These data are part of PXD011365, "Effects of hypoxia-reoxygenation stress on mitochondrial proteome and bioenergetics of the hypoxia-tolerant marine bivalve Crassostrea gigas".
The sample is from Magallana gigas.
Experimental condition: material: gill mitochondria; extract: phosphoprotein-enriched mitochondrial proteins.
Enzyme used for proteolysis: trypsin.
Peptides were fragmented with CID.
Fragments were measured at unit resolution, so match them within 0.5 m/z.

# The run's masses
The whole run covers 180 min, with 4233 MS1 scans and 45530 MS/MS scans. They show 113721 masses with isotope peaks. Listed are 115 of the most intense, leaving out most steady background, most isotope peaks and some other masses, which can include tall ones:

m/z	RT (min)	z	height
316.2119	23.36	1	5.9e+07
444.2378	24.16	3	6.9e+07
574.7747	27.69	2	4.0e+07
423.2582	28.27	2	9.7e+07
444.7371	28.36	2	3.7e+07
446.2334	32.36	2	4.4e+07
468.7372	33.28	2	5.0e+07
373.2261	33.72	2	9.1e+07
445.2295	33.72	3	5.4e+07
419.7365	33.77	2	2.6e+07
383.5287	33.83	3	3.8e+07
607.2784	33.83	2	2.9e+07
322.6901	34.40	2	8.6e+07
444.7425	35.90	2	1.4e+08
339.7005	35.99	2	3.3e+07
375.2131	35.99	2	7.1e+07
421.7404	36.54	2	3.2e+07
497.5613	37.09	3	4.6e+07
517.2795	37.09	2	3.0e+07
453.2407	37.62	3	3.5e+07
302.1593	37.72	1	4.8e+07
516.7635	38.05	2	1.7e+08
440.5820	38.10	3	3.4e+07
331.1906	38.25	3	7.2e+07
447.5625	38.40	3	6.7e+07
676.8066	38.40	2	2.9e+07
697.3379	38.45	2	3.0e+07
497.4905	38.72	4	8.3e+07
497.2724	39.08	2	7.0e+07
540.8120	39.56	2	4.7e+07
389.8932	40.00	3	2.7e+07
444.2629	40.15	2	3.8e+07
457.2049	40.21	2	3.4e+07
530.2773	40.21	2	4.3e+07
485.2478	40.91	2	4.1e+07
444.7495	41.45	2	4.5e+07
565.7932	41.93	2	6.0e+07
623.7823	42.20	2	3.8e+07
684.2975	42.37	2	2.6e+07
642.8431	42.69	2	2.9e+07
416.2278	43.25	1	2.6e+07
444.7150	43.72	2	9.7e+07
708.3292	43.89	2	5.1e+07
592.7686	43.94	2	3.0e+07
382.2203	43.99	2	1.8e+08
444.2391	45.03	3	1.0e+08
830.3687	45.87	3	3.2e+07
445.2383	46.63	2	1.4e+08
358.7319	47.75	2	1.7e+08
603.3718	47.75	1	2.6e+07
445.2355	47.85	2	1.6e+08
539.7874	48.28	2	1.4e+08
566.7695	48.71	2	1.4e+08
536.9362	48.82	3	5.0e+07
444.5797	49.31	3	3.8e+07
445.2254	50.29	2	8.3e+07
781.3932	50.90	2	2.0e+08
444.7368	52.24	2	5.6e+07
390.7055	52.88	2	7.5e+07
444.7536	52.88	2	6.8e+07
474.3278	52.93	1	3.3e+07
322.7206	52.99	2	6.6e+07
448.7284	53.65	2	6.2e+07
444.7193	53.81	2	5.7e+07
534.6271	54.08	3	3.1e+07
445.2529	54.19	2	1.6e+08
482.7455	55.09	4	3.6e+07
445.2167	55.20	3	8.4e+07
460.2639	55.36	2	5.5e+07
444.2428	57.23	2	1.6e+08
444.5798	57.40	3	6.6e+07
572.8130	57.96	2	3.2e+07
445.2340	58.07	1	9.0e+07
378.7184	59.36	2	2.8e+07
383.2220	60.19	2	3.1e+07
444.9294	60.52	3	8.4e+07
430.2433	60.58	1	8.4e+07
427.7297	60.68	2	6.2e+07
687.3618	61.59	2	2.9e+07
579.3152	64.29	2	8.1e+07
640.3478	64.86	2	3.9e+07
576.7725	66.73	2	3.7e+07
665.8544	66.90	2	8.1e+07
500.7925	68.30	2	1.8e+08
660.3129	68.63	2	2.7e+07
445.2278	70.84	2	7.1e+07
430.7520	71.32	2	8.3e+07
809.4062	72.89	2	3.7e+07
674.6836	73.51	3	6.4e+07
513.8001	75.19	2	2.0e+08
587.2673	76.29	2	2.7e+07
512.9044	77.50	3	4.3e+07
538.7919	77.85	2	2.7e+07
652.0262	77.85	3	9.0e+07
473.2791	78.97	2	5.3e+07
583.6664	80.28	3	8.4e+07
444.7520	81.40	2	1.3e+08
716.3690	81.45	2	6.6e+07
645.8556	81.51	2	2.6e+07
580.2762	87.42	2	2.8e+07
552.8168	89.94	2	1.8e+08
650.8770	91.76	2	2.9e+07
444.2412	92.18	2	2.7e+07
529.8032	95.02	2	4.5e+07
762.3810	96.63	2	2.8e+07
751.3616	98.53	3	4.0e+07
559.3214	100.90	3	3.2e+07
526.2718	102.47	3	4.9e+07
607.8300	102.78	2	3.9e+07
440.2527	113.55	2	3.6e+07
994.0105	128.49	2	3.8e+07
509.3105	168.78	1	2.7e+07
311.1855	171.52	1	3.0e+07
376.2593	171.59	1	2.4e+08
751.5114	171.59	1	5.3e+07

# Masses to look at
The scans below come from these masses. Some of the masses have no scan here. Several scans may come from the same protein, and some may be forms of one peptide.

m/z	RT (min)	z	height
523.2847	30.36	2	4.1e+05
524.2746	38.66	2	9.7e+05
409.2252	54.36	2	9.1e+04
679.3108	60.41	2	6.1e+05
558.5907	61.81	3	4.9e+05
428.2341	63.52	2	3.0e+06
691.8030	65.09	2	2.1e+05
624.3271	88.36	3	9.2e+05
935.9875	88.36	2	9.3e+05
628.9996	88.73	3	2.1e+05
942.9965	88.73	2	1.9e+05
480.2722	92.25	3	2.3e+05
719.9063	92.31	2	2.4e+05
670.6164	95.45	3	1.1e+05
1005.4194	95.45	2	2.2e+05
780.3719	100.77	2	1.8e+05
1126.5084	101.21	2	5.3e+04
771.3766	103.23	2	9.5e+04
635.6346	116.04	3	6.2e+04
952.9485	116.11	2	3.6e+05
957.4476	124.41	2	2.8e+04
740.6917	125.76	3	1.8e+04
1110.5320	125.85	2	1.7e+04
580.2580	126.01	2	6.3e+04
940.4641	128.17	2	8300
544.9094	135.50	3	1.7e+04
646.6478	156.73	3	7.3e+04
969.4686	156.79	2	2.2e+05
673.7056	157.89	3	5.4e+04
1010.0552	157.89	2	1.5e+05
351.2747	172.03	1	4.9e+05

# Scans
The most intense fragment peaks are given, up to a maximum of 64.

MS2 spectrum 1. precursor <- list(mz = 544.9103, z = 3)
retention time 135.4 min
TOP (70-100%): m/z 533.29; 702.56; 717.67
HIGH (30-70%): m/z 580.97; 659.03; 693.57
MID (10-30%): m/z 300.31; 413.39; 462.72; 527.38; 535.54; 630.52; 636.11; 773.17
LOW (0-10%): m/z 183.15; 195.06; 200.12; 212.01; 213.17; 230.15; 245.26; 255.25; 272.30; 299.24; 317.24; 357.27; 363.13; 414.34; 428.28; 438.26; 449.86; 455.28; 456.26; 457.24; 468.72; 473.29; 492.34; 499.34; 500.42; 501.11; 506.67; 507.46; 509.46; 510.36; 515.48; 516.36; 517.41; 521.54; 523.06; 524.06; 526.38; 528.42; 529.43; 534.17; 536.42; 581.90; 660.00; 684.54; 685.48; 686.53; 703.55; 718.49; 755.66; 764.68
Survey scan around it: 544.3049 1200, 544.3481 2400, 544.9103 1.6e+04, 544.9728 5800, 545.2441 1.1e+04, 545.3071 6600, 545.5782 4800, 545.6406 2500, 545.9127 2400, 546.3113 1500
Annotated peaks: 230.15 [b2] | 300.31 [y7^3] | 317.24 [b3] | 449.86 [y7^2] | 462.72 [y12-18^3] | 473.29 [b5] | 492.34 [y4] | 580.97 [y9^2] | 630.52 [y10^2] | 659.03 [y11^2] | 702.56 [y12^2]
ID: DNSGVFDMFKDMAR, probability 0.99
Source protein: Ras-related protein Rab-12 (CGI_10027206, K1QYQ0, Magallana gigas)

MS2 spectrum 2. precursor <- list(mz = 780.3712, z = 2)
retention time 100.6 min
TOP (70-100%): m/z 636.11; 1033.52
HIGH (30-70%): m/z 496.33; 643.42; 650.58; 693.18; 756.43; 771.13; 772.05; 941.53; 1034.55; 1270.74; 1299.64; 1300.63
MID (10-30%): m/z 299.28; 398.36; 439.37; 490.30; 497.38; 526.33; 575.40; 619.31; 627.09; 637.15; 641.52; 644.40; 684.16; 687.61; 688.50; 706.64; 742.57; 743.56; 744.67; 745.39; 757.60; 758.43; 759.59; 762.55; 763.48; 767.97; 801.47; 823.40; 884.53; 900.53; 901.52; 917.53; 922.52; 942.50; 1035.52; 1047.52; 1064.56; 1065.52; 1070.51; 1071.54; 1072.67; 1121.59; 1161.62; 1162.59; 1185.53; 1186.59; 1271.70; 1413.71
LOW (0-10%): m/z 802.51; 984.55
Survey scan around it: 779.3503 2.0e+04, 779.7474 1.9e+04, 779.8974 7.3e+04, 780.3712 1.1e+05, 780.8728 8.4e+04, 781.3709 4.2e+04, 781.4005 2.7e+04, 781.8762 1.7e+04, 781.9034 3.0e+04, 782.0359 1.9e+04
Annotated peaks: 439.37 [y3] | 490.30 [b4] | 496.33 [y4] | 497.38 [y4+i] | 619.31 [b5] | 643.42 [y5] | 644.40 [y5+i] | 650.58 [y11^2] | 756.43 [y6] | 757.60 [y6+i] | 771.13 [prec-18^2] | 884.53 [y7] | 900.53 [b8-17] | 901.52 [b8-17+i] | 917.53 [b8] | 941.53 [y8] | 942.50 [y8+i] | 1047.52 [b9-17] | 1064.56 [b9] | 1065.52 [b9+i] | 1070.51 [y9] | 1071.54 [y9+i] | 1121.59 [b10] | 1185.53 [y10] | 1186.59 [y10+i] | 1299.64 [y11] | 1300.63 [y11+i] | 1413.71 [b12]
ID: FINDEGQLFGYEK, probability 0.99
Source protein: Uncharacterized protein (A0A8W8LZ51, Magallana gigas)

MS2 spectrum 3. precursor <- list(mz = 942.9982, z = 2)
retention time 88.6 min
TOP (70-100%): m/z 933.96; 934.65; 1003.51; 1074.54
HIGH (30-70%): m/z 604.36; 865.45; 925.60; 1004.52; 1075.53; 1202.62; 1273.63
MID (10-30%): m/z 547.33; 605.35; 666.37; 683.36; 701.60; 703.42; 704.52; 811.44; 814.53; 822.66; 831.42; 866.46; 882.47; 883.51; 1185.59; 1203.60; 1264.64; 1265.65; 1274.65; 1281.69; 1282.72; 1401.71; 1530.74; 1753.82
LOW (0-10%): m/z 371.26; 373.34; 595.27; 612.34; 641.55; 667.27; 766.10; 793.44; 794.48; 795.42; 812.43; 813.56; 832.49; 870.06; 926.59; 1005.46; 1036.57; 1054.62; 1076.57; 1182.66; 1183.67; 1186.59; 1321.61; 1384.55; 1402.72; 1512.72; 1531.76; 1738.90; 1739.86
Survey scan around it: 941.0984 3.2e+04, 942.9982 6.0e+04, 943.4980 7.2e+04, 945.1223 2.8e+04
Annotated peaks: 373.34 [y3] | 547.33 [y4] | 595.27 [b5-17] | 604.36 [y5] | 605.35 [y5+i] | 612.34 [b5] | 666.37 [b6-17] | 667.27 [b6-17+i] | 683.36 [b6] | 701.60 [y13^2] | 703.42 [y6] | 704.52 [y6+i] | 766.10 [y14^2] | 793.44 [b7-18] | 794.48 [b7-17] | 811.44 [b7] | 812.43 [b7+i] | 814.53 [y7-17] | 822.66 [y15^2] | 831.42 [y7] | 832.49 [y7+i] | 865.45 [b8-17] | 866.46 [b8-17+i] | 882.47 [b8] | 883.51 [b8+i] | 933.96 [prec-18^2] | 1003.51 [y9] | 1004.52 [y9+i] | 1036.57 [b10-18] | 1054.62 [b10] | 1074.54 [y10] | 1075.53 [y10+i] | 1182.66 [b11] | 1183.67 [b11+i] | 1185.59 [y11-17] | 1186.59 [y11-17+i] | 1202.62 [y11] | 1203.60 [y11+i] | 1264.64 [b12-17] | 1265.65 [b12-17+i] | 1273.63 [y12] | 1274.65 [y12+i] | 1281.69 [b12] | 1282.72 [b12+i] | 1321.61 [b13-17] | 1401.71 [y13] | 1402.72 [y13+i] | 1512.72 [b14] | 1530.74 [y14] | 1531.76 [y14+i] | 1738.90 [b16]
ID: QILEQAQAGDQVGC(pam)LIK, probability 0.90
Source protein: Elongation factor Tu, mitochondrial (A0A8W8M711, Magallana gigas)

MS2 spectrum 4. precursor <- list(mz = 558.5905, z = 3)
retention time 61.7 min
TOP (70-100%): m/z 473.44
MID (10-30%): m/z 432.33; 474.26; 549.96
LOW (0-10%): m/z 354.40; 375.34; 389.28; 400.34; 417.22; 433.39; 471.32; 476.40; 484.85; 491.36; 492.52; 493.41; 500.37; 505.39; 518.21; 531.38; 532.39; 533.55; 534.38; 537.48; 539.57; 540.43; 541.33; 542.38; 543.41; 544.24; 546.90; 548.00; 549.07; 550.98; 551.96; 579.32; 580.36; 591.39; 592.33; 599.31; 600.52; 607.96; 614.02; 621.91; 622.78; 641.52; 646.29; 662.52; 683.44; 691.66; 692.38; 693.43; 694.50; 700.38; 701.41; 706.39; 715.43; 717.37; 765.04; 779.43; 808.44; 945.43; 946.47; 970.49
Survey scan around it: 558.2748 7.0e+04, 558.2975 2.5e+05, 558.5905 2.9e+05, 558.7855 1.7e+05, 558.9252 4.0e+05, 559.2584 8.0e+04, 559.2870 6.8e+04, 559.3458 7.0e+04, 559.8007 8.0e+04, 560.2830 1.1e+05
Annotated peaks: 432.33 [y4] | 433.39 [y4+i] | 484.85 [y8^2] | 491.36 [b8^2] | 542.38 [y9^2] | 579.32 [y5] | 580.36 [y5+i] | 591.39 [b5] | 592.33 [b5+i] | 621.91 [b10^2]
ID: YKAEVDC(cam)DNFGSIR, probability 0.99
Source protein: EGF-like domain-containing protein (A0A8W8JQE5, Magallana gigas)

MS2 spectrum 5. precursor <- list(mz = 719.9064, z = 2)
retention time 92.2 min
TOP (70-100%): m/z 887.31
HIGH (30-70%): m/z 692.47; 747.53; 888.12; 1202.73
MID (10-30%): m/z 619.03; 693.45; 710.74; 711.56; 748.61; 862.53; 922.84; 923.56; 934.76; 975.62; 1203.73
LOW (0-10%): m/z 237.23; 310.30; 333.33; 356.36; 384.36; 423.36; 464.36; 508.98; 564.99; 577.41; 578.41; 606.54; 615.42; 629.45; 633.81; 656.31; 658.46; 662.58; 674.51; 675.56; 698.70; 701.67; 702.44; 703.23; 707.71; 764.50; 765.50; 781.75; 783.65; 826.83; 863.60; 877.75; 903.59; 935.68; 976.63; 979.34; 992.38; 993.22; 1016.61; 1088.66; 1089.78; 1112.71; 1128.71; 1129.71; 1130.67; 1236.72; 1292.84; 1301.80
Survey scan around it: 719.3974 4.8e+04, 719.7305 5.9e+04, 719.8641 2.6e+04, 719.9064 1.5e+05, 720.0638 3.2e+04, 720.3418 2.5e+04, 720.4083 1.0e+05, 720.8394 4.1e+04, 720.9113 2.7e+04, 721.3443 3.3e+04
Annotated peaks: 237.23 [b2] | 310.30 [y2] | 333.33 [b3-18] | 423.36 [y3] | 464.36 [b4] | 577.41 [b5] | 578.41 [b5+i] | 674.51 [b6-18] | 692.47 [b6] | 693.45 [b6+i] | 710.74 [prec-18^2] | 747.53 [y6] | 748.61 [y6+i] | 862.53 [y7] | 863.60 [y7+i] | 903.59 [b8] | 975.62 [y8] | 976.63 [y8+i] | 1016.61 [b9] | 1088.66 [y9] | 1089.78 [y9+i] | 1112.71 [b10-17] | 1129.71 [b10] | 1130.67 [b10+i] | 1202.73 [y10] | 1203.73 [y10+i] | 1292.84 [b11] | 1301.80 [y11]
ID: HVNLLDPNLIYK, probability 0.99
Source protein: NAD(+) kinase (CGI_10011101, K1QXJ1, Magallana gigas)

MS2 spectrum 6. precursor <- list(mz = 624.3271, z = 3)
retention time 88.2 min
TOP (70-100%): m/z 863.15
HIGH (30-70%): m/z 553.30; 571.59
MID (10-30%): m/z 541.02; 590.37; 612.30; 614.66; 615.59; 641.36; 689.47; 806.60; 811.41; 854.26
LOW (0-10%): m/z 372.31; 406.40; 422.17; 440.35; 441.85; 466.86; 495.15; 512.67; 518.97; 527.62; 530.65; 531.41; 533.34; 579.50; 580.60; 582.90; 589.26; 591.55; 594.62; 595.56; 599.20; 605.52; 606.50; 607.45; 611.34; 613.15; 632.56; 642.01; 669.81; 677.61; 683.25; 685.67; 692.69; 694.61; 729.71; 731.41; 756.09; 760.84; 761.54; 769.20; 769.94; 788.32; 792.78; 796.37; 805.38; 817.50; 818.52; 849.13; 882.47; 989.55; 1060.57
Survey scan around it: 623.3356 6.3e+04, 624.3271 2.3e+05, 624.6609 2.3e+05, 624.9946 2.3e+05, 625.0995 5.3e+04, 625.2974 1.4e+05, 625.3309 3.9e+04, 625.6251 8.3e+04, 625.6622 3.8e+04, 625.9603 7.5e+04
Against scan 3, this peptide measures about 14.02 Da lighter. The peaks in common include scan 3's b5, b7 and b8. Shifted by that mass: scan 3's y4 to 533.34, y5 to 590.37, y6 to 689.47, y7 to 817.50, y9 to 989.55.
Annotated peaks: 466.86 [y8^2] | 533.34 [y4] | 590.37 [y5] | 591.55 [y5+i] | 612.30 [b5] | 613.15 [b5+i] | 641.36 [b12^2] | 689.47 [y6] | 806.60 [b15^2 or y15-18^2] | 811.41 [b7] | 817.50 [y7] | 863.15 [b16^2] | 882.47 [b8] | 989.55 [y9] | 1060.57 [y10]
ID: QILEQAQAGDQVGC(cam)LIK, probability 0.99
Source protein: Elongation factor Tu, mitochondrial (A0A8W8M711, Magallana gigas)

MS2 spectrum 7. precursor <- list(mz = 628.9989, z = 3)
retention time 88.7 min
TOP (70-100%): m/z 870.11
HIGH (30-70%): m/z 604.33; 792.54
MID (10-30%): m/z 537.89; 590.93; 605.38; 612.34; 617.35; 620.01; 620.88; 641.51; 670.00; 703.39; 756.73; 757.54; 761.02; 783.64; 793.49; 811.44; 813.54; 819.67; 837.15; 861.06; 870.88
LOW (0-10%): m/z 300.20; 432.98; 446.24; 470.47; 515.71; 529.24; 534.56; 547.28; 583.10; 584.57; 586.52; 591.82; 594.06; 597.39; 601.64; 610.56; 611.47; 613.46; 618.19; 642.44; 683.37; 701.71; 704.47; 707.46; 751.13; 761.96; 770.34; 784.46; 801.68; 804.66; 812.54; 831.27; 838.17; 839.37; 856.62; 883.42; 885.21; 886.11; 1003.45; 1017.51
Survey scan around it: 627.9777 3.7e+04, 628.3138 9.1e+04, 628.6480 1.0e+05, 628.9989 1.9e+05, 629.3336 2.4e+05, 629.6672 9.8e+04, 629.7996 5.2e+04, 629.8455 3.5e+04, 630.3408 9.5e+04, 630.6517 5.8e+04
Same neutral mass as scan 3, at another charge and at about the same time. Recurring here: scan 3's b5, b6, b7, y4, y5, y6 and y9.
Annotated peaks: 537.89 [y10^2] | 547.28 [y4] | 604.33 [y5] | 605.38 [y5+i] | 612.34 [b5] | 613.46 [b5+i] | 641.51 [b12^2] | 670.00 [b13^2] | 683.37 [b6] | 703.39 [y6] | 756.73 [b14^2 or y14-18^2] | 811.44 [b7] | 812.54 [b7+i] | 861.06 [b16-18^2] | 870.11 [b16^2] | 1003.45 [y9]
ID: QILEQAQAGDQVGC(pam)LIK, probability 0.75; alternatively none of these, probability 0.25
Source protein: Elongation factor Tu, mitochondrial (A0A8W8M711, Magallana gigas), if the peptide is right

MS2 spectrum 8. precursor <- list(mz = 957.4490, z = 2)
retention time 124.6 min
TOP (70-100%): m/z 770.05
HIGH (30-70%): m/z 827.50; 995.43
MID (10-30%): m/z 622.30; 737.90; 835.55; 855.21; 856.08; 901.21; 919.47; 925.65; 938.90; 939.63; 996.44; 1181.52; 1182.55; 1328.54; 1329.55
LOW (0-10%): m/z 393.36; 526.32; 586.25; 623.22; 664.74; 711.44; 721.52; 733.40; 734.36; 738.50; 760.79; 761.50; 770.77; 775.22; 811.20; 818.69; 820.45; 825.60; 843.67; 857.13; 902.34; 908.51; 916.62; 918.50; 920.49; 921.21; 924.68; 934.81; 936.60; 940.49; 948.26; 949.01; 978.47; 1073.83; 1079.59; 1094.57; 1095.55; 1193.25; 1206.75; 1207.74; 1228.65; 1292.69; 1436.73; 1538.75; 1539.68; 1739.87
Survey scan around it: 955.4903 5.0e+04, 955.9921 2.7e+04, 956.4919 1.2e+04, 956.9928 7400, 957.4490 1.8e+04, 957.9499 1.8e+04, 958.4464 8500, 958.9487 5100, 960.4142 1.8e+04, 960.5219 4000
Annotated peaks: 393.36 [y3] | 586.25 [b5] | 622.30 [y5] | 623.22 [y5+i] | 664.74 [y11^2] | 733.40 [b6] | 734.36 [b6+i] | 770.05 [y13^2] | 820.45 [b7] | 827.50 [y14^2] | 835.55 [y7] | 901.21 [y15^2] | 919.47 [b8] | 920.49 [b8+i] | 948.26 [prec-18^2] | 978.47 [y8-17] | 995.43 [y8] | 996.44 [y8+i] | 1079.59 [b9] | 1094.57 [y9] | 1095.55 [y9+i] | 1181.52 [y10] | 1182.55 [y10+i] | 1292.69 [b11] | 1328.54 [y11] | 1329.55 [y11+i] | 1538.75 [y13] | 1539.68 [y13+i] | 1739.87 [b15]
ID: IFDPIM(ox)SVC(cam)NVNDAFR, probability 0.99
Source protein: Band 7 domain-containing protein (A0A8W8KSW7, Magallana gigas)

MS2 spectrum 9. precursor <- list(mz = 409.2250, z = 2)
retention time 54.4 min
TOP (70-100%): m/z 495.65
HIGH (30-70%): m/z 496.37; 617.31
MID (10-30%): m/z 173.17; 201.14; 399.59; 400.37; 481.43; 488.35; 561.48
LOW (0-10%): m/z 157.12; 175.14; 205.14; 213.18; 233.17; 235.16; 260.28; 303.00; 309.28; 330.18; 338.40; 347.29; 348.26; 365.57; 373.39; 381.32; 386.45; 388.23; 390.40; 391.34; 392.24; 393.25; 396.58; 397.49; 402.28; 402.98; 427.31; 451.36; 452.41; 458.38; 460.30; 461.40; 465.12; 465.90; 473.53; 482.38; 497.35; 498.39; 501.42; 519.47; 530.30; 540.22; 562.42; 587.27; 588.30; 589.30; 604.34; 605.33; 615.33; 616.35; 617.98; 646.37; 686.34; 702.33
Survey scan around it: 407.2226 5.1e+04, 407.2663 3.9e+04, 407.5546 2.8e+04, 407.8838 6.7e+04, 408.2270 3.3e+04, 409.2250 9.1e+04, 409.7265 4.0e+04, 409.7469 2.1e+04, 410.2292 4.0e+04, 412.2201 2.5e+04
Annotated peaks: 173.17 [a2] | 175.14 [y1] | 201.14 [b2] | 330.18 [b3] | 373.39 [y3] | 488.35 [y4] | 617.31 [y5]
ID: SLEDVVR, probability 0.70; alternatively none of these, probability 0.30
Source protein: Eukaryotic translation initiation factor 3 subunit A (A0A8W8INP3, Magallana gigas), if the peptide is right

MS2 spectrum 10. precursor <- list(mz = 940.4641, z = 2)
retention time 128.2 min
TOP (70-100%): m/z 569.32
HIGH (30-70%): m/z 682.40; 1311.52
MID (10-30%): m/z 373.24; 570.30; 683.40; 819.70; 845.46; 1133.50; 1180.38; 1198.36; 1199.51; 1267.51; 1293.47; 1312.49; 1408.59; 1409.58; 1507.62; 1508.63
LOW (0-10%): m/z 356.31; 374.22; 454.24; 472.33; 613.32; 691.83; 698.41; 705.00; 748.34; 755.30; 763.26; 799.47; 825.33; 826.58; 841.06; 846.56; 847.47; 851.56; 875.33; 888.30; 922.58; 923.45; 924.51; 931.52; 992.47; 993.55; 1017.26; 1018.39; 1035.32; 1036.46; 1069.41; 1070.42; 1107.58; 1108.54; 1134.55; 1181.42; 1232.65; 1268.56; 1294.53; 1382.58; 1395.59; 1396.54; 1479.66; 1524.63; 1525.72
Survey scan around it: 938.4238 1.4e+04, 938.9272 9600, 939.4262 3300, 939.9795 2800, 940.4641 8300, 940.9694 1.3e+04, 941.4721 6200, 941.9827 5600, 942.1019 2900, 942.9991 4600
Annotated peaks: 356.31 [b3] | 373.24 [y3] | 374.22 [y3+i] | 454.24 [y4-18] | 472.33 [y4] | 569.32 [y5] | 570.30 [y5+i] | 613.32 [b5] | 682.40 [y6] | 683.40 [y6+i] | 698.41 [y11^2] | 755.30 [b6-18] | 763.26 [y12^2] | 819.70 [y13^2] | 845.46 [y7] | 846.56 [y7+i] | 888.30 [b7] | 931.52 [prec-18^2] | 992.47 [y8] | 993.55 [y8+i] | 1035.32 [b8] | 1036.46 [b8+i] | 1107.58 [y9] | 1108.54 [y9+i] | 1180.38 [b9-18] | 1198.36 [b9] | 1199.51 [b9+i] | 1267.51 [y10] | 1268.56 [y10+i] | 1293.47 [b10-18] | 1311.52 [b10] | 1312.49 [b10+i] | 1395.59 [y11] | 1396.54 [y11+i] | 1408.59 [b11] | 1409.58 [b11+i] | 1479.66 [a12] | 1507.62 [b12] | 1508.63 [b12+i] | 1524.63 [y12]
ID: ELLEQC(cam)DFYLPVPTR, probability 0.99
Source protein: Elongation factor Tu, mitochondrial (A0A8W8M711, Magallana gigas)

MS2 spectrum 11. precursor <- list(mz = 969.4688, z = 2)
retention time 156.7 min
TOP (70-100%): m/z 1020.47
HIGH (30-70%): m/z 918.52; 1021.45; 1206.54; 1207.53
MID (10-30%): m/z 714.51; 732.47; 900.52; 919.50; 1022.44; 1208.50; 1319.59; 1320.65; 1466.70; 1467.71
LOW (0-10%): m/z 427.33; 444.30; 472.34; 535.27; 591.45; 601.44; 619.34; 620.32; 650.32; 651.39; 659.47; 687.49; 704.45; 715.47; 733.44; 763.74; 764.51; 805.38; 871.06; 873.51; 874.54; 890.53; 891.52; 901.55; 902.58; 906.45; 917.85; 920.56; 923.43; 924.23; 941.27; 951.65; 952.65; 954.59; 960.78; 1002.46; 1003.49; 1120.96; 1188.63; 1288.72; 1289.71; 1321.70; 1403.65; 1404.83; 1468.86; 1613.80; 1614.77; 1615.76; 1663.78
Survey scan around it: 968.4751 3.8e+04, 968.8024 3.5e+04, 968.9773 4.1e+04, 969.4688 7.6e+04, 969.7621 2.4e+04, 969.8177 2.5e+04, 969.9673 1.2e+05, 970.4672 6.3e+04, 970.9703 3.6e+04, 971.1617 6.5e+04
Annotated peaks: 444.30 [a5] | 472.34 [b5] | 535.27 [y4] | 591.45 [a6] | 601.44 [b6-18] | 619.34 [b6] | 620.32 [b6+i] | 650.32 [y5] | 651.39 [y5+i] | 704.45 [a7] | 714.51 [b7-18] | 715.47 [b7-18+i] | 732.47 [b7] | 733.44 [b7+i] | 890.53 [a8] | 900.52 [b8-18] | 901.55 [b8-18+i] | 918.52 [b8] | 919.50 [b8+i] | 923.43 [y7] | 924.23 [y7+i] | 1002.46 [y8-18] | 1003.49 [y8-17] | 1020.47 [y8] | 1021.45 [y8+i] | 1206.54 [y9] | 1207.53 [y9+i] | 1288.72 [b11] | 1289.71 [b11+i] | 1319.59 [y10] | 1320.65 [y10+i] | 1403.65 [b12] | 1404.83 [b12+i] | 1466.70 [y11] | 1467.71 [y11+i] | 1613.80 [y12] | 1614.77 [y12+i] | 1663.78 [b14]
ID: GPGLFFLWPC(cam)IDEMQK, probability 0.99
Source protein: Band 7 domain-containing protein (A0A8W8KSW7, Magallana gigas)

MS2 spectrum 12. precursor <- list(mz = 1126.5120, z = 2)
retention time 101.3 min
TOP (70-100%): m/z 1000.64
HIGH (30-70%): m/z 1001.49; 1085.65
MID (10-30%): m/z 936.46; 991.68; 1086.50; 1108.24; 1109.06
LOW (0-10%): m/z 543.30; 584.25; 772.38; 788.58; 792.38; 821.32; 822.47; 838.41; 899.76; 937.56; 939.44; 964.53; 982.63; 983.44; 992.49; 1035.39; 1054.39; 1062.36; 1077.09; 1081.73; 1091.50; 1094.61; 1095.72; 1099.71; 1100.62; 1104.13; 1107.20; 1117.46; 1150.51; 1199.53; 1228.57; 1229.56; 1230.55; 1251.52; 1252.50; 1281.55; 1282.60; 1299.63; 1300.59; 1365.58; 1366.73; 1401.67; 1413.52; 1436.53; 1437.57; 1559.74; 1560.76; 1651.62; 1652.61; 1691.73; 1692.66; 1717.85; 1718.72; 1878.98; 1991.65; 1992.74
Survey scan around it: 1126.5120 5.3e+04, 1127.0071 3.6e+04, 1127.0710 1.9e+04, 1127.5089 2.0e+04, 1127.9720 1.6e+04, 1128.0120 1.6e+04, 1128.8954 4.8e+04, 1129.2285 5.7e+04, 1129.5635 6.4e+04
Annotated peaks: 543.30 [y4] | 584.25 [b5-17] | 821.32 [y6] | 822.47 [y6+i] | 936.46 [y7] | 937.56 [y7+i] | 964.53 [y16^2] | 1035.39 [y8] | 1117.46 [prec-18^2] | 1150.51 [y9] | 1199.53 [b11-18] | 1251.52 [y10] | 1252.50 [y10+i] | 1299.63 [b12-17] | 1300.59 [b12-17+i] | 1365.58 [y11] | 1366.73 [y11+i] | 1413.52 [b13-18] | 1651.62 [y14] | 1652.61 [y14+i] | 1691.73 [b15-18] | 1991.65 [b17-17] | 1992.74 [b17-17+i]
ID: QPVEM(ox)GTQNTDVDYDWIPK, probability 0.99
Source protein: Translocon-associated protein subunit alpha (A0A8W8JT40, Magallana gigas)

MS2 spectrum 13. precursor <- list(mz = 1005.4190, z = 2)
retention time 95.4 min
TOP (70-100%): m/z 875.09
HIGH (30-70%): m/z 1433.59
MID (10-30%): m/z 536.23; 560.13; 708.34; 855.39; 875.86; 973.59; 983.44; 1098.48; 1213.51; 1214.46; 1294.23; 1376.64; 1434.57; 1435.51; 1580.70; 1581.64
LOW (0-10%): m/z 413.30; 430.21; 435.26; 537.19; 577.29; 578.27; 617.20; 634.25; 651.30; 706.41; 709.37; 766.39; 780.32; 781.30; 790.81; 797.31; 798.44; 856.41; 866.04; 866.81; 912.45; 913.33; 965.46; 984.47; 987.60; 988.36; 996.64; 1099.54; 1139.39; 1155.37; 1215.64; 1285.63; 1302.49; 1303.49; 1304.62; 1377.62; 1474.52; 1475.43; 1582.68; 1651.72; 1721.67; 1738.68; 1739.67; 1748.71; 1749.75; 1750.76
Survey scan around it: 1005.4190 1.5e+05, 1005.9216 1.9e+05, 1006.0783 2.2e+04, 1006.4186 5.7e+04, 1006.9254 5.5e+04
Annotated peaks: 430.21 [b4] | 435.26 [y3] | 536.23 [y4] | 537.19 [y4+i] | 560.13 [b5-17] | 577.29 [b5] | 578.27 [b5+i] | 617.20 [b6-17] | 651.30 [y5] | 708.34 [y6] | 709.37 [y6+i] | 780.32 [b7-17] | 781.30 [b7-17+i] | 790.81 [y13^2] | 797.31 [b7] | 798.44 [b7+i] | 855.39 [y7] | 856.41 [y7+i] | 875.09 [y15^2] | 912.45 [b8] | 913.33 [b8+i] | 965.46 [y8-18] | 983.44 [y8] | 984.47 [y8+i] | 1098.48 [y9] | 1099.54 [y9+i] | 1155.37 [b10] | 1213.51 [y10] | 1214.46 [y10+i] | 1302.49 [b11] | 1303.49 [b11+i] | 1376.64 [y11] | 1377.62 [y11+i] | 1433.59 [y12] | 1434.57 [y12+i] | 1474.52 [b13] | 1475.43 [b13+i] | 1580.70 [y13] | 1581.64 [y13+i] | 1651.72 [y14] | 1721.67 [b15-17] | 1738.68 [b15] | 1739.67 [b15+i] | 1748.71 [y15] | 1749.75 [y15+i]
ID: M(ox)NPAFGYDDQFGDTYPR, probability 0.98
Source protein: EGF-like domain-containing protein (A0A8W8JQE5, Magallana gigas)

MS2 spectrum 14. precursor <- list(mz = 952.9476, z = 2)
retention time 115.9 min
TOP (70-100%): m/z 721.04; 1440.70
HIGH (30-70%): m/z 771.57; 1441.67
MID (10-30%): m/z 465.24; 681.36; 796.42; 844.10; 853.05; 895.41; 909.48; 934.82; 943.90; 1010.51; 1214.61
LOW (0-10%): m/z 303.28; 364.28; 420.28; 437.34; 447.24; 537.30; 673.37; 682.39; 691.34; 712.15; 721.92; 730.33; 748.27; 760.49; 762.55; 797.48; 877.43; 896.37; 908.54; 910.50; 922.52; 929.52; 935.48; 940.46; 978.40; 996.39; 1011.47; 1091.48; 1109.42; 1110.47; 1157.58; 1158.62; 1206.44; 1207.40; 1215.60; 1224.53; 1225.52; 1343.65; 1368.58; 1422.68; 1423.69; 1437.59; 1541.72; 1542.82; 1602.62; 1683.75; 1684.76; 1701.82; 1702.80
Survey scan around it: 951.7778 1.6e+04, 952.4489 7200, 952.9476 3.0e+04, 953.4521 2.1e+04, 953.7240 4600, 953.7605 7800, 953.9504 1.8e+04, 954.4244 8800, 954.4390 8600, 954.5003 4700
Annotated peaks: 303.28 [y3] | 364.28 [b3] | 437.34 [a4] | 447.24 [b4-18] | 465.24 [b4] | 537.30 [y5] | 673.37 [b6-18] | 681.36 [y7] | 682.39 [y7+i] | 691.34 [b6] | 721.04 [y14^2] | 730.33 [b7-18] | 748.27 [b7] | 771.57 [y15^2] | 796.42 [y8] | 797.48 [y8+i] | 844.10 [y16-18^2] | 853.05 [y16^2] | 877.43 [b8-18] | 895.41 [b8] | 896.37 [b8+i] | 909.48 [y9] | 910.50 [y9+i] | 943.90 [prec-18^2] | 978.40 [b9-18] | 996.39 [b9] | 1010.51 [y10] | 1011.47 [y10+i] | 1091.48 [b10-18] | 1109.42 [b10] | 1110.47 [b10+i] | 1157.58 [y11] | 1158.62 [y11+i] | 1214.61 [y12] | 1215.60 [y12+i] | 1224.53 [b11] | 1225.52 [b11+i] | 1343.65 [y13] | 1368.58 [b13] | 1422.68 [y14-18] | 1437.59 [b14-18] | 1440.70 [y14] | 1441.67 [y14+i] | 1541.72 [y15] | 1542.82 [y15+i] | 1602.62 [b15] | 1683.75 [b16-18] | 1701.82 [b16] | 1702.80 [b16+i]
ID: AEYTPEGFTLDGSSFVGK, probability 0.99
Source protein: EGF-like domain-containing protein (A0A8W8JQE5, Magallana gigas)

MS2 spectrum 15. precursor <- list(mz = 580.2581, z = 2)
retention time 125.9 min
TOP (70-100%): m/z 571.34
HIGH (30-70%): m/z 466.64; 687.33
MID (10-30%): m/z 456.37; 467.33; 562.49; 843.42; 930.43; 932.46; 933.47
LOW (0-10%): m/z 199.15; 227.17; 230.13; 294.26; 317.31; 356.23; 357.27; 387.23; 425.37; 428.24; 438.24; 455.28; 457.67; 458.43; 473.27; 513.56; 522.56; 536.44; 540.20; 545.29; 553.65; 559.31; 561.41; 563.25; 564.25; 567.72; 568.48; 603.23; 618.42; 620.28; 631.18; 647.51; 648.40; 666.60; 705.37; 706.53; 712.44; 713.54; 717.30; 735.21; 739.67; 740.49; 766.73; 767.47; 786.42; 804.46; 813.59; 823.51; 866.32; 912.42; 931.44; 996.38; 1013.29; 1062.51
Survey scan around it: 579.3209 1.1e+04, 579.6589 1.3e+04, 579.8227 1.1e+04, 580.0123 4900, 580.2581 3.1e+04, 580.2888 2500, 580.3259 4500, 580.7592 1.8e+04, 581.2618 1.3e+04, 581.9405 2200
Annotated peaks: 230.13 [b2] | 294.26 [y2] | 356.23 [b4-18] | 425.37 [y3] | 455.28 [b5-18] | 473.27 [b5] | 540.20 [y4] | 571.34 [prec-18^2] | 603.23 [b6-17] | 620.28 [b6] | 687.33 [y5] | 717.30 [b7-18] | 735.21 [b7] | 786.42 [y6] | 843.42 [y7] | 866.32 [b8] | 912.42 [y8-18] | 930.43 [y8] | 931.44 [y8+i] | 996.38 [b9-17]
ID: DNSGVFDMFK, probability 0.99
Source protein: Ras-related protein Rab-12 (CGI_10027206, K1QYQ0, Magallana gigas)

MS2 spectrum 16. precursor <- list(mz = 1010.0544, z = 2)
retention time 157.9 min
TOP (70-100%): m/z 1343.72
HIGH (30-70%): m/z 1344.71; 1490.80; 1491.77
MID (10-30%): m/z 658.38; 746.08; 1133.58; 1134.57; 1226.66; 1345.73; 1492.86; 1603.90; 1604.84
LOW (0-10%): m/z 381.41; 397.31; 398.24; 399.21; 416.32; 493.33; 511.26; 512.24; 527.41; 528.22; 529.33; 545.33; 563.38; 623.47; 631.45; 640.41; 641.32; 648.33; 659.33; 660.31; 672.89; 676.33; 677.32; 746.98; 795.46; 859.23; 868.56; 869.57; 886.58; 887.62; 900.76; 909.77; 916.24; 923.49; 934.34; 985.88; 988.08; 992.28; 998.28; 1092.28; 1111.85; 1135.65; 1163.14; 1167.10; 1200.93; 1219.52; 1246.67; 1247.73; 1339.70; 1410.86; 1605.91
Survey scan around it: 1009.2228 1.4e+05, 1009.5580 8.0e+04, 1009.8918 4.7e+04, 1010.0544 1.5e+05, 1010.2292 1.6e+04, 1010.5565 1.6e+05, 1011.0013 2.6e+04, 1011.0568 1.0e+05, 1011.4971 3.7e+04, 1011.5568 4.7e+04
Annotated peaks: 398.24 [b4-18] | 416.32 [b4] | 511.26 [b5-18] | 512.24 [b5-17] | 529.33 [b5] | 648.33 [a6] | 658.38 [b6-18] | 676.33 [b6] | 677.32 [b6+i] | 746.08 [y13^2] | 859.23 [y15^2] | 868.56 [b8-18] | 869.57 [b8-17] | 886.58 [b8] | 887.62 [b8+i] | 923.49 [y8] | 1133.58 [y10] | 1134.57 [y10+i] | 1246.67 [y11] | 1247.73 [y11+i] | 1343.72 [y12] | 1344.71 [y12+i] | 1490.80 [y13] | 1491.77 [y13+i] | 1603.90 [y14] | 1604.84 [y14+i]
ID: NSTIIFPLPINMLSSIMK, probability 0.90
Source protein: Band 7 domain-containing protein (A0A8W8KSW7, Magallana gigas)

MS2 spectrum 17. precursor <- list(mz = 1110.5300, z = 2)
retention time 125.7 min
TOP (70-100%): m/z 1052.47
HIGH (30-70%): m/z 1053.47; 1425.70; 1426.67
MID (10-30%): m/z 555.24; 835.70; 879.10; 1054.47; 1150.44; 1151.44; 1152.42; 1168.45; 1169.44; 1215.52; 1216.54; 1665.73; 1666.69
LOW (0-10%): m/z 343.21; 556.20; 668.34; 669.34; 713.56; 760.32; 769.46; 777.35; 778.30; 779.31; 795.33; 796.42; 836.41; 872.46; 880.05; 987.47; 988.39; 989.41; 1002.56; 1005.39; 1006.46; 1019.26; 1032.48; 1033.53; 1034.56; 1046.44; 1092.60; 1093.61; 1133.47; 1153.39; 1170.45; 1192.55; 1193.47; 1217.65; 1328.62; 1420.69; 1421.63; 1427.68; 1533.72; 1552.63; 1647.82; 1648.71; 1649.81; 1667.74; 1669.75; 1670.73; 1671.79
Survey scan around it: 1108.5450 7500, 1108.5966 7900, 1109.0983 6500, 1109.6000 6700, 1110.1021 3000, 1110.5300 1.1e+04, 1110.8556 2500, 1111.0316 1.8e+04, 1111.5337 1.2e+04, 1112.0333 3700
Annotated peaks: 343.21 [y3] | 555.24 [y5] | 556.20 [y5+i] | 668.34 [y6] | 769.46 [y7] | 777.35 [b7-18] | 778.30 [b7-17] | 779.31 [b7-17+i] | 795.33 [b7] | 796.42 [b7+i] | 835.70 [y15^2] | 879.10 [y16^2] | 987.47 [b9-18] | 988.39 [b9-17] | 989.41 [b9-17+i] | 1005.39 [b9] | 1006.46 [b9+i] | 1052.47 [y10] | 1053.47 [y10+i] | 1150.44 [b10-18] | 1151.44 [b10-17] | 1152.42 [b10-17+i] | 1168.45 [b10] | 1169.44 [b10+i] | 1215.52 [y11] | 1216.54 [y11+i] | 1328.62 [y12] | 1425.70 [y13] | 1426.67 [y13+i] | 1552.63 [b14] | 1647.82 [b15-18] | 1648.71 [b15-17] | 1649.81 [b15-17+i] | 1665.73 [b15] | 1666.69 [b15+i] | 1669.75 [y15] | 1670.73 [y15+i]
ID: FNSDSPFPLYPGETLPDAPR, probability 0.99
Source protein: Major vault protein (A0A8W8JDU6, Magallana gigas)

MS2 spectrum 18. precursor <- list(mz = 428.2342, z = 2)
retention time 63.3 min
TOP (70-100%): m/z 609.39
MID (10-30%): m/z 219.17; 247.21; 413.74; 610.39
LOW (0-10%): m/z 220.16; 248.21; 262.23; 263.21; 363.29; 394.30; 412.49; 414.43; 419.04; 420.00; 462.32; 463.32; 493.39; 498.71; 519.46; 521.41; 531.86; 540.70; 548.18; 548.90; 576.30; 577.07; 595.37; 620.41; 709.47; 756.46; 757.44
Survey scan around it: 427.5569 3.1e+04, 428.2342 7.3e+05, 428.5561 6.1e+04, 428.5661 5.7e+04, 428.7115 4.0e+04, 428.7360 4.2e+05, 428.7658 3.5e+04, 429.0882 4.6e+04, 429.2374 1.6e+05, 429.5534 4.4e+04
Annotated peaks: 219.17 [a2] | 247.21 [b2] | 363.29 [y3] | 394.30 [b3] | 462.32 [y4] | 463.32 [y4+i] | 493.39 [b4] | 609.39 [y5] | 610.39 [y5+i] | 709.47 [b6] | 756.46 [y6] | 757.44 [y6+i]
ID: VFFVSEK, probability 0.85; alternatively none of these, probability 0.15
Source protein: Elongation factor Tu, mitochondrial (A0A8W8M711, Magallana gigas)

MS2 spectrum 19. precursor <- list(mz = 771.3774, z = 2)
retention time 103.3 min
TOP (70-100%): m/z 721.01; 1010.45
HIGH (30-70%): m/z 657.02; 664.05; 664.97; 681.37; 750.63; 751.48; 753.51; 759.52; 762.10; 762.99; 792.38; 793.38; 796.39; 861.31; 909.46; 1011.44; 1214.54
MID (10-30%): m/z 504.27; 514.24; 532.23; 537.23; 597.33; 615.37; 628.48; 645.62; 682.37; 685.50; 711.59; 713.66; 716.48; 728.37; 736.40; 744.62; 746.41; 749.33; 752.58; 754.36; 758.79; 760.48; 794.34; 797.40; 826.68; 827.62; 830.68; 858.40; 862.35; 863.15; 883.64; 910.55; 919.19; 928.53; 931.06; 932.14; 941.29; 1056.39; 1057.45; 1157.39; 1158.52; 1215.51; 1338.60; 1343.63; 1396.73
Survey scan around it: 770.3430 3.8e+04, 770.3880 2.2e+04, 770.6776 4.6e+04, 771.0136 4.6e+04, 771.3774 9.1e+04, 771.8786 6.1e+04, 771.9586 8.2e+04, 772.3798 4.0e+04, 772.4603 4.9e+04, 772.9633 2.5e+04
Relative to scan 14, this peptide measures about 363.14 Da lighter. Recurring here: scan 14's y5, y7, y8, y9, y10, y12, y13 and y14^2. Shifted by that mass: scan 14's b8 to 532.23 (b5 here), b10 to 746.41 (b7 here), b11 to 861.31 (b8 here), b16 to 1338.60 (b13 here).
Annotated peaks: 504.27 [a5] | 514.24 [b5-18] | 532.23 [b5] | 537.23 [y5] | 681.37 [y7] | 682.37 [y7+i] | 721.01 [y14^2] | 728.37 [b7-18] | 746.41 [b7] | 762.10 [prec-18^2] | 796.39 [y8] | 797.40 [y8+i] | 861.31 [b8] | 862.35 [b8+i] | 909.46 [y9] | 910.55 [y9+i] | 1010.45 [y10] | 1011.44 [y10+i] | 1214.54 [y12] | 1215.51 [y12+i] | 1338.60 [b13] | 1343.63 [y13]
ID: TPEGFTLDGSSFVGK, probability 0.99
Source protein: EGF-like domain-containing protein (A0A8W8JQE5, Magallana gigas)

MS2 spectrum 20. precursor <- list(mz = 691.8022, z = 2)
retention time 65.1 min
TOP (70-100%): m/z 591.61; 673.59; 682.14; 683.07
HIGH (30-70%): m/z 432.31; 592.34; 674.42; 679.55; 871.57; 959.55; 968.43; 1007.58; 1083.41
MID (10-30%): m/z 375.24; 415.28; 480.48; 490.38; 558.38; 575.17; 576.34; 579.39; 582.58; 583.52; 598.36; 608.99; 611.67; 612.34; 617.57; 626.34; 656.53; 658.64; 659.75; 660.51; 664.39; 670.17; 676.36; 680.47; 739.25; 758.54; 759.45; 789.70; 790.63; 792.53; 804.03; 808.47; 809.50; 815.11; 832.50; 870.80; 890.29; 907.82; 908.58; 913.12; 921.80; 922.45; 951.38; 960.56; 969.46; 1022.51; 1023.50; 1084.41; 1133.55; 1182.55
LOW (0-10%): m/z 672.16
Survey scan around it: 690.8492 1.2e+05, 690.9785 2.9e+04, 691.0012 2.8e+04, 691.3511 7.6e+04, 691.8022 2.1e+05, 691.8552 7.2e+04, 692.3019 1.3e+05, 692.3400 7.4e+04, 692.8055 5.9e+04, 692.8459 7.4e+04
Annotated peaks: 375.24 [y3] | 415.28 [b4 or y4-17] | 432.31 [y4] | 575.17 [b5] | 579.39 [y5] | 656.53 [y11^2] | 676.36 [y6-17] | 683.07 [prec-18^2] | 808.47 [y7] | 809.50 [y7+i] | 951.38 [b8] | 968.43 [y8] | 969.46 [y8+i] | 1083.41 [y9] | 1084.41 [y9+i] | 1182.55 [y10]
ID: AEVDC(cam)DNFGSIR, probability 0.99
Source protein: EGF-like domain-containing protein (A0A8W8JQE5, Magallana gigas)

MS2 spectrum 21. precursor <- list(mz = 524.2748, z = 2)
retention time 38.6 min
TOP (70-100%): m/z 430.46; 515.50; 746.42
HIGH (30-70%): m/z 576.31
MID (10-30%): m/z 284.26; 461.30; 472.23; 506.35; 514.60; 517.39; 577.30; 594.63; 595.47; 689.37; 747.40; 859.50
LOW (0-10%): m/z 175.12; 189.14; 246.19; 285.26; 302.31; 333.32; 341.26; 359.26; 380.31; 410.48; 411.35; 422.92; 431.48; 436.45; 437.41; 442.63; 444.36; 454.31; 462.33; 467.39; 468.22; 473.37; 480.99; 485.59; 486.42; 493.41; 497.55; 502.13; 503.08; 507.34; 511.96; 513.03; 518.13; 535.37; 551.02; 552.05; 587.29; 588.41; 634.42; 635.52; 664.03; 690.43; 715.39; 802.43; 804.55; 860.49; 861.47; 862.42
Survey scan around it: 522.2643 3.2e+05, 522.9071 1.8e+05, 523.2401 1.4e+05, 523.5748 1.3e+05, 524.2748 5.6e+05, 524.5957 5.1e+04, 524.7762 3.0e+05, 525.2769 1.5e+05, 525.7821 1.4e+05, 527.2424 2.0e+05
Annotated peaks: 175.12 [y1] | 189.14 [b2] | 246.19 [y2] | 284.26 [b3-18] | 302.31 [b3] | 333.32 [y3] | 341.26 [b4-18] | 359.26 [b4] | 430.46 [y8^2] | 454.31 [b5-18] | 461.30 [y4] | 462.33 [y4+i] | 472.23 [b5] | 473.37 [b5+i] | 515.50 [prec-18^2] | 576.31 [y5] | 577.30 [y5+i] | 587.29 [b6] | 588.41 [b6+i] | 689.37 [y6] | 690.43 [y6+i] | 715.39 [b7] | 746.42 [y7] | 747.40 [y7+i] | 802.43 [b8] | 859.50 [y8] | 860.49 [y8+i]
ID: STIGLDQSAR, probability 0.99
Source protein: Ras-related protein Rab-12 (CGI_10027206, K1QYQ0, Magallana gigas)

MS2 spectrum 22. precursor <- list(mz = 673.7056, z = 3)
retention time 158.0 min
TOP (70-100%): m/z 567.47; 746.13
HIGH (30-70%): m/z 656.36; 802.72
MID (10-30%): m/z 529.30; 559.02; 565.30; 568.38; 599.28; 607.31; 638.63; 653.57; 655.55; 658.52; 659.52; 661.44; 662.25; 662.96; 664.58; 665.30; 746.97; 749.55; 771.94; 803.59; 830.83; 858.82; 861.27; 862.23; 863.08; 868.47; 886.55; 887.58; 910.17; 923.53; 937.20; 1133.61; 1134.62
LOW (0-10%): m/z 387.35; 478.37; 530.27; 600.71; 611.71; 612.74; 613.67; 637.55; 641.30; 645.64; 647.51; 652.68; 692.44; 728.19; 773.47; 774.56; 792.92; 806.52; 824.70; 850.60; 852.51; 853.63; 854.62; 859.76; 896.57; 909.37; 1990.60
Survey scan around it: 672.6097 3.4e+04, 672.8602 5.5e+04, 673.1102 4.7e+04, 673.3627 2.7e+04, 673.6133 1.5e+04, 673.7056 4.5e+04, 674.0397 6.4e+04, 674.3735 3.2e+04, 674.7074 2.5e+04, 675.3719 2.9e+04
Same neutral mass as scan 16, in a different charge state and at about the same time. Shared peaks include scan 16's b5, b8, y8, y10, y13^2 and y15^2.
Annotated peaks: 387.35 [b7^2] | 478.37 [y4] | 529.30 [b5] | 530.27 [b5+i] | 565.30 [y5] | 567.47 [y10^2] | 661.44 [y6-17] | 728.19 [b13^2] | 746.13 [y13^2] | 773.47 [b7] | 802.72 [y14^2] | 858.82 [y15^2] | 868.47 [b8-18] | 886.55 [b8] | 887.58 [b8+i] | 909.37 [y16^2] | 923.53 [y8] | 937.20 [b17^2] | 1133.61 [y10] | 1134.62 [y10+i]
ID: NSTIIFPLPINMLSSIMK, probability 0.99
Source protein: Band 7 domain-containing protein (A0A8W8KSW7, Magallana gigas)

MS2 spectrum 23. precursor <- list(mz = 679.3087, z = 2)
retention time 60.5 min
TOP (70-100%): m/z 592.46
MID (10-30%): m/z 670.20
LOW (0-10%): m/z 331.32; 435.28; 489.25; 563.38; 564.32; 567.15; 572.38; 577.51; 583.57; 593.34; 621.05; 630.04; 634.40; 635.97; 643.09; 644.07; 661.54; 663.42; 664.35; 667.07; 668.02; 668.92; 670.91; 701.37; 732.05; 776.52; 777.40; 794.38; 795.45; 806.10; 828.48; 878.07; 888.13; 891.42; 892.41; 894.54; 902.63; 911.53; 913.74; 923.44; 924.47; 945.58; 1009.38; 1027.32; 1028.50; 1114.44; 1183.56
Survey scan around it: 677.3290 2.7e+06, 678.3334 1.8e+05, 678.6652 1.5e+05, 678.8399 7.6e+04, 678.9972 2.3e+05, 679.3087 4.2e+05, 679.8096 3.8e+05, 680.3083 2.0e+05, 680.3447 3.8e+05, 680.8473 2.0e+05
Annotated peaks: 331.32 [y3] | 592.46 [y10^2] | 635.97 [y11^2] | 670.20 [prec-18^2] | 794.38 [y7] | 923.44 [y8] | 924.47 [y8+i] | 1027.32 [b9] | 1028.50 [b9+i] | 1114.44 [b10]
ID: SSPYEC(cam)GFVSPK, probability 0.99
Source protein: NADH-ubiquinone oxidoreductase chain 3 (Q9T7K2, Magallana gigas)

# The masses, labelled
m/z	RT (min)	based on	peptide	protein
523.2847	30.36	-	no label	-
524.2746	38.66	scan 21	STIGLDQSAR	Ras-related protein Rab-12 (K1QYQ0)
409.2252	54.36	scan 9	SLEDVVR (uncertain)	Eukaryotic translation initiation factor 3 subunit A (A0A8W8INP3), if the peptide is right
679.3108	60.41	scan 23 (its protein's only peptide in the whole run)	SSPYEC(cam)GFVSPK	NADH-ubiquinone oxidoreductase chain 3 (Q9T7K2) (rests on one peptide)
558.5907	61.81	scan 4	YKAEVDC(cam)DNFGSIR	EGF-like domain-containing protein (A0A8W8JQE5)
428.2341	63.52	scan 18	VFFVSEK	Elongation factor Tu, mitochondrial (A0A8W8M711)
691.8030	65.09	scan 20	AEVDC(cam)DNFGSIR	EGF-like domain-containing protein (A0A8W8JQE5)
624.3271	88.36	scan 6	QILEQAQAGDQVGC(cam)LIK	Elongation factor Tu, mitochondrial (A0A8W8M711)
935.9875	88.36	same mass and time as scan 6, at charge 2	QILEQAQAGDQVGC(cam)LIK	Elongation factor Tu, mitochondrial (A0A8W8M711)
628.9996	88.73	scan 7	QILEQAQAGDQVGC(pam)LIK (uncertain)	Elongation factor Tu, mitochondrial (A0A8W8M711), if the peptide is right
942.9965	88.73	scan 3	QILEQAQAGDQVGC(pam)LIK	Elongation factor Tu, mitochondrial (A0A8W8M711)
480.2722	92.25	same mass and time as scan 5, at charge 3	HVNLLDPNLIYK	NAD(+) kinase (K1QXJ1)
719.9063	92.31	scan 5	HVNLLDPNLIYK	NAD(+) kinase (K1QXJ1)
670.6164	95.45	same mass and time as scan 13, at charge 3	M(ox)NPAFGYDDQFGDTYPR	EGF-like domain-containing protein (A0A8W8JQE5)
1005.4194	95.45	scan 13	M(ox)NPAFGYDDQFGDTYPR	EGF-like domain-containing protein (A0A8W8JQE5)
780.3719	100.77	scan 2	FINDEGQLFGYEK	Uncharacterized protein (A0A8W8LZ51)
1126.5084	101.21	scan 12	QPVEM(ox)GTQNTDVDYDWIPK	Translocon-associated protein subunit alpha (A0A8W8JT40)
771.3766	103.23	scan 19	TPEGFTLDGSSFVGK	EGF-like domain-containing protein (A0A8W8JQE5)
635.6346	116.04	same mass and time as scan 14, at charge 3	AEYTPEGFTLDGSSFVGK	EGF-like domain-containing protein (A0A8W8JQE5)
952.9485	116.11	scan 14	AEYTPEGFTLDGSSFVGK	EGF-like domain-containing protein (A0A8W8JQE5)
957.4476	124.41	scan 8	IFDPIM(ox)SVC(cam)NVNDAFR	Band 7 domain-containing protein (A0A8W8KSW7)
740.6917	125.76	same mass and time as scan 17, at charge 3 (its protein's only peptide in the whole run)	FNSDSPFPLYPGETLPDAPR	Major vault protein (A0A8W8JDU6) (rests on one peptide)
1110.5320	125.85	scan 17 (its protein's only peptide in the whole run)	FNSDSPFPLYPGETLPDAPR	Major vault protein (A0A8W8JDU6) (rests on one peptide)
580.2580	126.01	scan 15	DNSGVFDMFK	Ras-related protein Rab-12 (K1QYQ0)
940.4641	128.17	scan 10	ELLEQC(cam)DFYLPVPTR	Elongation factor Tu, mitochondrial (A0A8W8M711)
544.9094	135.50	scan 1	DNSGVFDMFKDMAR	Ras-related protein Rab-12 (K1QYQ0)
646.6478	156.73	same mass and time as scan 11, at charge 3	GPGLFFLWPC(cam)IDEMQK	Band 7 domain-containing protein (A0A8W8KSW7)
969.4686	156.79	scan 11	GPGLFFLWPC(cam)IDEMQK	Band 7 domain-containing protein (A0A8W8KSW7)
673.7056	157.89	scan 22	NSTIIFPLPINMLSSIMK	Band 7 domain-containing protein (A0A8W8KSW7)
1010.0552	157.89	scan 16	NSTIIFPLPINMLSSIMK	Band 7 domain-containing protein (A0A8W8KSW7)
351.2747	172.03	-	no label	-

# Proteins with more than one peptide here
- Scans 1, 15 and 21: 3 peptides of Ras-related protein Rab-12 (CGI_10027206, K1QYQ0, Magallana gigas). These scans cover residues 59-68 and 176-189 of its 225 residues.
- Scans 3, 6, 10 and 18: 3 peptides of Elongation factor Tu, mitochondrial (A0A8W8M711, Magallana gigas). These scans cover residues 244-258, 317-333 and 362-368 of its 476 residues. Scan 7 may belong here too.
- Scans 4, 13, 14, 19 and 20: 5 peptides of EGF-like domain-containing protein (A0A8W8JQE5, Magallana gigas). These scans cover residues 903-916, 1013-1030 and 1224-1240 of its 1261 residues.
- Scans 8, 11, 16 and 22: 3 peptides of Band 7 domain-containing protein (A0A8W8KSW7, Magallana gigas). These scans cover residues 62-77, 110-125 and 248-265 of its 266 residues.